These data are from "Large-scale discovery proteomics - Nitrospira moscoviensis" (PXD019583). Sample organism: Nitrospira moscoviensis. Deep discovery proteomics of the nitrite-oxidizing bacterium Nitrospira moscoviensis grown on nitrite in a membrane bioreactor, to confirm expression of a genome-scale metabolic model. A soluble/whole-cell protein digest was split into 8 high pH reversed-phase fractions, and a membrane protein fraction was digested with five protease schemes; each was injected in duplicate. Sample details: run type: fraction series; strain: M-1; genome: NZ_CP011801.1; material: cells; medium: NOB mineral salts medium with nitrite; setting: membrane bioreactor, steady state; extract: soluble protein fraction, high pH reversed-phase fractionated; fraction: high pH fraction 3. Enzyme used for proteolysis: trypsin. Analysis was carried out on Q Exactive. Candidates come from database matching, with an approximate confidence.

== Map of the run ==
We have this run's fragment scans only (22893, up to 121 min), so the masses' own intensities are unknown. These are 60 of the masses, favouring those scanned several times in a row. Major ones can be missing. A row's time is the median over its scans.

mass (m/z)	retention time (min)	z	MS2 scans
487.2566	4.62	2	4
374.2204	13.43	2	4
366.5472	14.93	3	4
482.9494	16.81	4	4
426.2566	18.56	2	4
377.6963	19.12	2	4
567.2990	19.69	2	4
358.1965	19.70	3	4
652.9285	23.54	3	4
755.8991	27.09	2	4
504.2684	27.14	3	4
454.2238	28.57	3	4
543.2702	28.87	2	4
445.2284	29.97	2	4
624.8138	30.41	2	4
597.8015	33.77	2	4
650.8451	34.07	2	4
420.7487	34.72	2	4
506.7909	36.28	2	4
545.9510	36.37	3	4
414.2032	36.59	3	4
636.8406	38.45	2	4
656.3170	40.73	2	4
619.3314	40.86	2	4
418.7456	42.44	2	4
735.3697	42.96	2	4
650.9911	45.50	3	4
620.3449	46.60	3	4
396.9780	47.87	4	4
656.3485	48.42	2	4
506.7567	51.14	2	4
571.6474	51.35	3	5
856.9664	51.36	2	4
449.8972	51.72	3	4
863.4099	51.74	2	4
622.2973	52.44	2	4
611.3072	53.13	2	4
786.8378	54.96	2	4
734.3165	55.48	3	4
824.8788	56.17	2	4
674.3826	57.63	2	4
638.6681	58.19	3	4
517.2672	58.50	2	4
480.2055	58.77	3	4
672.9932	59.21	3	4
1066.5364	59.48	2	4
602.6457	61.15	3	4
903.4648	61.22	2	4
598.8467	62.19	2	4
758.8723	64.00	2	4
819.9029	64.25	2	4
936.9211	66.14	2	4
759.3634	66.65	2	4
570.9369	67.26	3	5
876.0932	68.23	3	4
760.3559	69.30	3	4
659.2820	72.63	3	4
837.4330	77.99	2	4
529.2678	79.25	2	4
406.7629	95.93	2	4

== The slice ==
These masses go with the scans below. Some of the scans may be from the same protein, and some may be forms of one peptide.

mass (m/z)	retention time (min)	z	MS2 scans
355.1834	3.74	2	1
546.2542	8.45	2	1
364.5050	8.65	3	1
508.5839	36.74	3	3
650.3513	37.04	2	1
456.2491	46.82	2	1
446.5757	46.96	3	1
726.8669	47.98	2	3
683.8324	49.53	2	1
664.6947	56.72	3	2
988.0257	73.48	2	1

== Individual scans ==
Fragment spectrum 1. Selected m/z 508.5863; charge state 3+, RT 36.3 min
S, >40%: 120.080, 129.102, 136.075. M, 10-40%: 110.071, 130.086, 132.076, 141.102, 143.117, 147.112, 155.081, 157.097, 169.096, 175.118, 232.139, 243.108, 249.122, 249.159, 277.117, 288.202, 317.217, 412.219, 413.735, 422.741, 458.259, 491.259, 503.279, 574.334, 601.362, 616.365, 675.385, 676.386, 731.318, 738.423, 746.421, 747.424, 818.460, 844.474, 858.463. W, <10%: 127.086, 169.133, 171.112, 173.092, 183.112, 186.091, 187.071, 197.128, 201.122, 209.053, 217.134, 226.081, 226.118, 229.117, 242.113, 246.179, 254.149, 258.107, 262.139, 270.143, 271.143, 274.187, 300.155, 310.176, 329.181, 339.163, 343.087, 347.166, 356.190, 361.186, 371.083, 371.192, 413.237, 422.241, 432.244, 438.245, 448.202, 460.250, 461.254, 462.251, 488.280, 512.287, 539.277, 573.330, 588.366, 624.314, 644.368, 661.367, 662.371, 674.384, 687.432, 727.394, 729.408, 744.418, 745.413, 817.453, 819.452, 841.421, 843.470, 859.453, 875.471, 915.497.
Possible sequences:
1. FEAVSDHHLAEIR (fairly high, 90%)
Protein: Bifunctional Phosphomannomutase/phosphoglucomutase (manB, A0A0K2GFY5)
Labelled peaks: y_1 175.118; y_2 288.202; y_4 488.280; y_5 601.362; y_6 738.423; y_7 875.471; y_7++ 438.245; y_9++ 539.277; b_2 277.117; y_7-NH3 858.463; a_2 249.122; imm(H) 110.071; imm(F) 120.080

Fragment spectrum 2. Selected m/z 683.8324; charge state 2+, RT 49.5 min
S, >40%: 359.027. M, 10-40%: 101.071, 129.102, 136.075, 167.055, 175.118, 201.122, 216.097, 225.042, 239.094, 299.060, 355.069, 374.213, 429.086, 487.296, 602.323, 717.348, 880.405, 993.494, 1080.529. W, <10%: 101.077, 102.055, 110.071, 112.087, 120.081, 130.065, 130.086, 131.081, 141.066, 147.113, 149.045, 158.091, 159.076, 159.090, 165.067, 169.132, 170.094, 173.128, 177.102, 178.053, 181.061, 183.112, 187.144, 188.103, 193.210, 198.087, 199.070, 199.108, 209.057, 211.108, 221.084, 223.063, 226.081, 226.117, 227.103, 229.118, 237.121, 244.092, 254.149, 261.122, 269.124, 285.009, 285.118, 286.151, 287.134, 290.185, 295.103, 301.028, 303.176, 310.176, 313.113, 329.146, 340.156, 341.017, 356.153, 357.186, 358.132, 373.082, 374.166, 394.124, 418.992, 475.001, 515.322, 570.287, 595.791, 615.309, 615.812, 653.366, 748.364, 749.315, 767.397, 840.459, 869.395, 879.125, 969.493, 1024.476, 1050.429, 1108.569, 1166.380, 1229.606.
Possible sequences:
1. ASQSLYDDIAQR (high, 99%)
Protein: Bifunctional Phosphomannomutase/phosphoglucomutase (manB, A0A0K2GFY5)
Labelled peaks: y_1 175.118; y_2 303.176; y_3 374.213; y_4 487.296; y_5 602.323; y_6 717.348; y_7 880.405; y_8 993.494; y_9 1080.529; b_2 159.076; b_3 287.134; b_4 374.166; y_1-NH3 158.091; y_2-NH3 286.151; y_3-NH3 357.186; y_10-H2O++ 595.791; b_2-H2O 141.066; b_3-H2O 269.124; b_4-H2O 356.153; a_2 131.081; int(YDD) 394.124; imm(Q) 101.071; imm(R-NH3) 112.087; imm(Y) 136.075

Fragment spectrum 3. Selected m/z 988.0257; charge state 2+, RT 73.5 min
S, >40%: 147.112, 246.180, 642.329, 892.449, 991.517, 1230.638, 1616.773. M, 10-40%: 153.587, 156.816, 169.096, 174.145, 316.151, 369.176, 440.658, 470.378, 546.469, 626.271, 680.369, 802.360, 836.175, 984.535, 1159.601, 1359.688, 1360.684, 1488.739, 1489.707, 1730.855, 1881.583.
Possible sequences:
1. [Gln->pyro-Glu]-QLLEGRPDVPAAEEQIVK (high, 99%)
Protein: histidine kinase (NITMOv2_3991, A0A0K2GHE1)
Labelled peaks: y_1 147.112; y_2 246.180; y_9 984.535; b_6 680.369; b_8 892.449; b_9 991.517; b_11 1159.601; b_12 1230.638; b_13 1359.688; b_14 1488.739; b_15 1616.773; int(PA) 169.096; int(PAAE) 369.176; int(PAAEEQ) 626.271; b_13 iso1 1360.684

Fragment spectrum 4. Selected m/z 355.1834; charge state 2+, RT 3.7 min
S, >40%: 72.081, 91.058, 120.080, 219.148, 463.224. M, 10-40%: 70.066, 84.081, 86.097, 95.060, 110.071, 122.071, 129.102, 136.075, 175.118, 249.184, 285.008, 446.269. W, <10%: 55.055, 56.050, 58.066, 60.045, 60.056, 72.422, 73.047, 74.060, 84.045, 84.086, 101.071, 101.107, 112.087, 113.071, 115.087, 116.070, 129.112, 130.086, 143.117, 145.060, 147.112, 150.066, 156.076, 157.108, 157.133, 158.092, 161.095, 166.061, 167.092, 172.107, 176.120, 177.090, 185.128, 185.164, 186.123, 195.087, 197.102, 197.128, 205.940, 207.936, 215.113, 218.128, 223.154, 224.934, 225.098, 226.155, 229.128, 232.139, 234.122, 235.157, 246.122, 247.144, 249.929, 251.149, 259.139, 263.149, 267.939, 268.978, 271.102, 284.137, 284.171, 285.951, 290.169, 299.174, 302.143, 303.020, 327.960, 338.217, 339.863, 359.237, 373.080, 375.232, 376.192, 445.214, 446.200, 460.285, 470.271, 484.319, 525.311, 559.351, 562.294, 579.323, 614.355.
Possible sequences:
1. FVSGSGR (high, 98%)
Protein: Bifunctional Phosphomannomutase/phosphoglucomutase (manB, A0A0K2GFY5)
Labelled peaks: y_1 175.118; y_2 232.139; y_4 376.192; y_5 463.224; y_6 562.294; b_2 247.144; y_1-H2O 157.108; y_1-NH3 158.092; y_2-NH3 215.113; y_3-NH3 302.143; y_5-H2O 445.214; y_5-NH3 446.200; a_2 219.148; imm(S) 60.045; imm(V) 72.081; imm(R-NH3) 112.087; imm(F) 120.080; imm(R) 129.112; y_1 iso1 176.120

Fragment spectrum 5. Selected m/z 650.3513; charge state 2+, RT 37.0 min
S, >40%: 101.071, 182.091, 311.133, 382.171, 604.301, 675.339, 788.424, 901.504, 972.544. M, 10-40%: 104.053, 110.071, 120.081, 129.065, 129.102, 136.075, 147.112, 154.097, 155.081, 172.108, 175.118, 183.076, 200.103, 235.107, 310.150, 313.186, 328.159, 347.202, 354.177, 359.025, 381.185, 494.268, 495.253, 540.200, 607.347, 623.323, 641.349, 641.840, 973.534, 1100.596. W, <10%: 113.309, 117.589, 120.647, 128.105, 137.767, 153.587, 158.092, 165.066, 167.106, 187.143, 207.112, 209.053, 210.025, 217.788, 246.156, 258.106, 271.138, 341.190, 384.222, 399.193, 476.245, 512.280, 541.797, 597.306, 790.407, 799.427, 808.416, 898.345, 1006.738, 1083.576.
Possible sequences:
1. QAQALLAGAETAR (high, 99%)
Protein: histidine kinase (NITMOv2_3991, A0A0K2GHE1)
Labelled peaks: y_1 175.118; y_2 246.156; y_3 347.202; y_4 476.245; y_6 604.301; y_7 675.339; y_8 788.424; y_9 901.504; y_10 972.544; y_11 1100.596; b_2 200.103; b_3 328.159; b_4 399.193; b_5 512.280; y_1-NH3 158.092; y_11-NH3 1083.576; y_11-H2O++ 541.797; b_2-H2O 182.091; b_2-NH3 183.076; b_3-H2O 310.150; b_3-NH3 311.133; b_4-H2O 381.185; b_4-NH3 382.171; b_5-H2O 494.268; b_5-NH3 495.253; b_6-H2O 607.347; a_1 101.071; a_2 172.108; precursor-H2O++ 641.349; precursor-NH3++ 641.840; int(AG) 129.065; int(GAE) 258.106; int(AQA) 271.138; int(QAL) 313.186; int(AQAL) 384.222

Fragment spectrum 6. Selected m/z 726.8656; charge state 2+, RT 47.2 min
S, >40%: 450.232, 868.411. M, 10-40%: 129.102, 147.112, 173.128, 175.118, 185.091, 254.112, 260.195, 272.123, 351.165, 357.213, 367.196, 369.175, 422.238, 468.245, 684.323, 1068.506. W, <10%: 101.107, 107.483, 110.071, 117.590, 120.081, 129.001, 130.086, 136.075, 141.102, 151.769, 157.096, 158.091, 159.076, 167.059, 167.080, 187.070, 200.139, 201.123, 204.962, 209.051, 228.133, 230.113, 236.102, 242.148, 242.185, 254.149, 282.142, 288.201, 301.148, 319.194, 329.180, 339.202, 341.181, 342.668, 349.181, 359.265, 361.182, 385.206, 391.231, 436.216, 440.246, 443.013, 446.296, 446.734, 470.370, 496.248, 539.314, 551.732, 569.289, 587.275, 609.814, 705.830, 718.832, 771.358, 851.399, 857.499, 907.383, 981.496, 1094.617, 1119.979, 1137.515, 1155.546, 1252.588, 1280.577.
Possible sequences:
1. SIPSSLPSPPEGER (high, 99%)
Protein: Bifunctional Phosphomannomutase/phosphoglucomutase (manB, A0A0K2GFY5)
Labelled peaks: y_1 175.118; y_3 361.182; y_5 587.275; y_6 684.323; y_7 771.358; y_8 868.411; y_9 981.496; y_11 1155.546; b_2 201.123; b_4 385.206; y_1-NH3 158.091; b_4-H2O 367.196; a_2 173.128; a_4 357.213; int(PSS-H2O) 254.112; int(PSS) 272.123; int(PSP) 282.142; int(PSSLPS) 569.289

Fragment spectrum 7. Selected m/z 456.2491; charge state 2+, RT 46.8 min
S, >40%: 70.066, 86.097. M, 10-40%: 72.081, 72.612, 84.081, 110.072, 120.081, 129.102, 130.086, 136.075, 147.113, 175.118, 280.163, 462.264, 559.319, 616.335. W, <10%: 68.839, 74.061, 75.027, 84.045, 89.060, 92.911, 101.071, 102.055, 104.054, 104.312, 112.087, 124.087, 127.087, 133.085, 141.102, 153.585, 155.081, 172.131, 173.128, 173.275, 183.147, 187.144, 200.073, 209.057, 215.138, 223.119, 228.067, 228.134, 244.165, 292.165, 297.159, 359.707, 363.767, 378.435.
Possible sequences:
1. [Gln->pyro-Glu]-QALGPSSLR (fairly high, 95%)
Protein: Bifunctional Phosphomannomutase/phosphoglucomutase (manB, A0A0K2GFY5)
Labelled peaks: y_1 175.118; y_4 462.264; y_5 559.319; y_5++ 280.163; y_6 616.335; a_1 84.045; a_2 155.081; imm(P) 70.066; imm(L/I) 86.097; imm(Q) 101.071; imm(R-NH3) 112.087

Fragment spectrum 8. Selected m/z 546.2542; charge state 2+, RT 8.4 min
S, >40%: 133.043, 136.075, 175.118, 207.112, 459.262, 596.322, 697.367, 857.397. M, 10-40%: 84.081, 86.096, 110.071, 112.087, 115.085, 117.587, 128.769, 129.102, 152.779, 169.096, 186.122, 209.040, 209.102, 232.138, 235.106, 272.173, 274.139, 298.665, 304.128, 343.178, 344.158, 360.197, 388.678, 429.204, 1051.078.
Possible sequences:
1. AYC[Carbamidomethyl]THVQGR (high, 99%)
Protein: Bifunctional Phosphomannomutase/phosphoglucomutase (manB, A0A0K2GFY5)
Labelled peaks: y_1 175.118; y_2 232.138; y_3 360.197; y_4 459.262; y_5 596.322; y_5++ 298.665; y_6 697.367; y_7 857.397; y_7++ 429.204; b_2 235.106; a_2 207.112; imm(H) 110.071; imm(R-NH3) 112.087; imm(C(cam)) 133.043; imm(Y) 136.075

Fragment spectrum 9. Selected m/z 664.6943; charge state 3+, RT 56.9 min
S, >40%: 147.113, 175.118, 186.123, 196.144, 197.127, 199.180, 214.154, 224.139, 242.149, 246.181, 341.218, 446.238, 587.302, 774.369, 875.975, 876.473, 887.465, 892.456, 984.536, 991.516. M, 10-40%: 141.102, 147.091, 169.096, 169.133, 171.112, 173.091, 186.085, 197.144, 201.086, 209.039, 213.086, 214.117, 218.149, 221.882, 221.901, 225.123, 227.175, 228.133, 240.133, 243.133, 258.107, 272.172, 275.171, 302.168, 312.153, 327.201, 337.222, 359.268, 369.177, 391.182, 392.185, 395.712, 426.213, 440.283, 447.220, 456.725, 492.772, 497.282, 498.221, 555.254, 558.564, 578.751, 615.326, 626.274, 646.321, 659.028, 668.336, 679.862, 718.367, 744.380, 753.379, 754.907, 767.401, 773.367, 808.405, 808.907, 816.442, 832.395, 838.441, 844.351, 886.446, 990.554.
Against scan 3, this peptide measures about 17.02 Da heavier. Shared peaks include scan 3's y_1, y_2 and y_9.
Possible sequences:
1. QLLEGRPDVPAAEEQIVK (fairly high, 90%)
Protein: histidine kinase (NITMOv2_3991, A0A0K2GHE1)
Labelled peaks: y_1 147.113; y_2 246.181; y_3 359.268; y_7 816.442; y_9 984.536; y_9++ 492.772; y_14++ 754.907; y_16++ 875.975; b_2 242.149; b_14++ 753.379; b_2-H2O 224.139; b_2-NH3 225.123; b_3-H2O 337.222; b_8-NH3 892.456; b_8-H2O++ 446.238; b_9-NH3 991.516; b_12-H2O++ 615.326; b_13-H2O++ 679.862; b_14-H2O++ 744.380; b_15-H2O++ 808.405; b_15-NH3++ 808.907; a_2 214.154; precursor-NH3+++ 659.028; int(PAA) 240.133; int(PDV) 312.153; int(PAAE) 369.177; int(PAAEE) 498.221; int(PAAEEQ) 626.274; y_16++ iso1 876.473
Another precursor seems to contribute: LINVLGEPVDEK/2 at m/z 663.37, with b_2 227.175; b_3 341.218; y_3 391.182; b_4 440.283; y_5 587.302; y_7 773.367; y_8 886.446

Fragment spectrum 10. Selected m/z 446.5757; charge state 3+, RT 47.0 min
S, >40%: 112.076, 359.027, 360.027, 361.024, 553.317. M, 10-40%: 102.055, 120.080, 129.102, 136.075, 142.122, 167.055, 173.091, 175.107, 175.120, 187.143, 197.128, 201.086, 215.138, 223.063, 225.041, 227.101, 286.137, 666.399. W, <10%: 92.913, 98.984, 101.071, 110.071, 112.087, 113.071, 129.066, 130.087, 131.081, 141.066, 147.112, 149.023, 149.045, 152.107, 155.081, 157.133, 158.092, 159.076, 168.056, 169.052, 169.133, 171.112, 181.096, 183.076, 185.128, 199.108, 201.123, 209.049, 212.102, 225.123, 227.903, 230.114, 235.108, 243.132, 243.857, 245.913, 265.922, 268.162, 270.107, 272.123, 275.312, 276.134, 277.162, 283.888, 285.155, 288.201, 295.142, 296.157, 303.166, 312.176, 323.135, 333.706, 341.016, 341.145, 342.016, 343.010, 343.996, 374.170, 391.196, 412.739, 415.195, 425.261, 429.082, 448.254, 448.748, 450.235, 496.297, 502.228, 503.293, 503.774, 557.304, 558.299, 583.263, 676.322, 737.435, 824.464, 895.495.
Possible sequences:
1. ELAEASALGALHR (high, 99%)
Protein: histidine kinase (NITMOv2_3991, A0A0K2GHE1)
Labelled peaks: y_1 175.120; y_2 312.176; y_3 425.261; y_4 496.297; y_5 553.317; y_5++ 277.162; y_6 666.399; y_6++ 333.706; y_7 737.435; y_8 824.464; y_8++ 412.739; y_9 895.495; y_9++ 448.254; b_2 243.132; y_1-NH3 158.092; y_10-H2O++ 503.774; b_2-H2O 225.123; b_3-H2O 296.157; b_6-H2O 583.263; a_1 102.055; a_2 215.138; int(ASA-H2O) 212.102; int(ASA) 230.114; int(AEA) 272.123; imm(H) 110.071; imm(R-NH3) 112.087

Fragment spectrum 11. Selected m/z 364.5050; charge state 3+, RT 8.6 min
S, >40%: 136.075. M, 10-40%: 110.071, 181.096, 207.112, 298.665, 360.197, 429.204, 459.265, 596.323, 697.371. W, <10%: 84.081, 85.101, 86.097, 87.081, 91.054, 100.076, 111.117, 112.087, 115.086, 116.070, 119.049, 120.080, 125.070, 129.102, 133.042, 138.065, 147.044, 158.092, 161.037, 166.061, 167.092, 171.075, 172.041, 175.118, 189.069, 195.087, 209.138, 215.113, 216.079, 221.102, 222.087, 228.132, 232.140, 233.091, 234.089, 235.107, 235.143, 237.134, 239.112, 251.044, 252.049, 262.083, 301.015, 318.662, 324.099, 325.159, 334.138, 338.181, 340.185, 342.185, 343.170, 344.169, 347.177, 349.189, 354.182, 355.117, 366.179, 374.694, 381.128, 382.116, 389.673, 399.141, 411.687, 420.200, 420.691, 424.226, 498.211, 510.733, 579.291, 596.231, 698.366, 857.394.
The same neutral mass as scan 8, at another charge and at about the same time. The peaks in common include that scan's y_2, y_3, y_4, y_5, y_5++, y_6, y_7 and y_7++.
Possible sequences:
1. AYC[Carbamidomethyl]THVQGR (high, 99%)
Protein: Bifunctional Phosphomannomutase/phosphoglucomutase (manB, A0A0K2GFY5)
Labelled peaks: y_1 175.118; y_2 232.140; y_3 360.197; y_4 459.265; y_5 596.323; y_5++ 298.665; y_6 697.371; y_6++ 349.189; y_7 857.394; y_7++ 429.204; y_8++ 510.733; b_2 235.107; y_1-NH3 158.092; y_2-NH3 215.113; y_3-H2O 342.185; y_3-NH3 343.170; y_5-NH3 579.291; y_6-H2O++ 340.185; y_7-H2O++ 420.200; y_7-NH3++ 420.691; a_2 207.112; int(HV-CO) 209.138; int(TH-H2O) 221.102; int(VQ) 228.132; int(C[Carbamidomethyl]T-CO) 234.089; int(HV) 237.134; int(TH) 239.112; int(C[Carbamidomethyl]T) 262.083; int(YC[Carbamidomethyl]) 324.099; int(THV) 338.181; int(C[Carbamidomethyl]TH) 399.141; int(C[Carbamidomethyl]THV) 498.211; imm(H) 110.071; imm(R-NH3) 112.087; imm(C(cam)) 133.042; imm(Y) 136.075

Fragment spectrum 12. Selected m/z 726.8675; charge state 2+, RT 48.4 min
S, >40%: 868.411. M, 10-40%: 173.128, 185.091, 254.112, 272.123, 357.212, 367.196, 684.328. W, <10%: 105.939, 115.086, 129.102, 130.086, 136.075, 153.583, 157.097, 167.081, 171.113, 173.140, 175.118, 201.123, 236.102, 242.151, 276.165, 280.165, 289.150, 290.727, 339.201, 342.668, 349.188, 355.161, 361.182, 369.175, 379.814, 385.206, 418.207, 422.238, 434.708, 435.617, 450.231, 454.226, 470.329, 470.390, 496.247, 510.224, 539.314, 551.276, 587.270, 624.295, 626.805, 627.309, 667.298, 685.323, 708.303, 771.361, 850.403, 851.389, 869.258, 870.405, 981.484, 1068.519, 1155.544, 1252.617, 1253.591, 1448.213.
Same precursor as scan 6. Recurring here: scan 6's y_1, y_3, y_5, y_6, y_7, y_8, y_9 and y_11.
Possible sequences:
1. SIPSSLPSPPEGER (high, 99%)
Protein: Bifunctional Phosphomannomutase/phosphoglucomutase (manB, A0A0K2GFY5)
Labelled peaks: y_1 175.118; y_3 361.182; y_5 587.270; y_6 684.328; y_7 771.361; y_8 868.411; y_8++ 434.708; y_9 981.484; y_10 1068.519; y_11 1155.544; y_12 1252.617; y_12++ 626.805; b_2 201.123; b_4 385.206; y_6-NH3 667.298; y_8-H2O 850.403; y_8-NH3 851.389; b_3-H2O 280.165; b_4-H2O 367.196; b_5-H2O 454.226; a_2 173.128; a_4 357.212; int(PS-CO) 157.097; int(PS-H2O) 167.081; int(PS) 185.091; int(PSS-H2O) 254.112; int(PSS) 272.123; y_12++ iso1 627.309

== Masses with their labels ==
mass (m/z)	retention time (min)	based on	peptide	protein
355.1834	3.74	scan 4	FVSGSGR	manB
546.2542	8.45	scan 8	AYC[Carbamidomethyl]THVQGR	manB
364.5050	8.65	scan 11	AYC[Carbamidomethyl]THVQGR	manB
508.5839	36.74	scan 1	FEAVSDHHLAEIR	manB
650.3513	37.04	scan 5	QAQALLAGAETAR	histidine kinase (A0A0K2GHE1)
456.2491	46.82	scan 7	[Gln->pyro-Glu]-QALGPSSLR	manB
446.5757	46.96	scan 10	ELAEASALGALHR	histidine kinase (A0A0K2GHE1)
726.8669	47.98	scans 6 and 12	SIPSSLPSPPEGER	manB
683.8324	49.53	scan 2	ASQSLYDDIAQR	manB
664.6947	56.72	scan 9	QLLEGRPDVPAAEEQIVK	histidine kinase (A0A0K2GHE1)
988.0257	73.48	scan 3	[Gln->pyro-Glu]-QLLEGRPDVPAAEEQIVK	histidine kinase (A0A0K2GHE1)

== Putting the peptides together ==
- Scans 1, 2, 4, 6, 7, 8, 11 and 12: 6 peptides of Bifunctional Phosphomannomutase/phosphoglucomutase (manB, A0A0K2GFY5). These scans cover residues 28-36, 133-139, 278-289, 396-404, 438-450 and 462-475 of its 477 residues.
- Scans 3, 5, 9 and 10: 3 peptides of histidine kinase (NITMOv2_3991, A0A0K2GHE1). These scans cover residues 106-118, 133-145 and 350-367 of its 637 residues.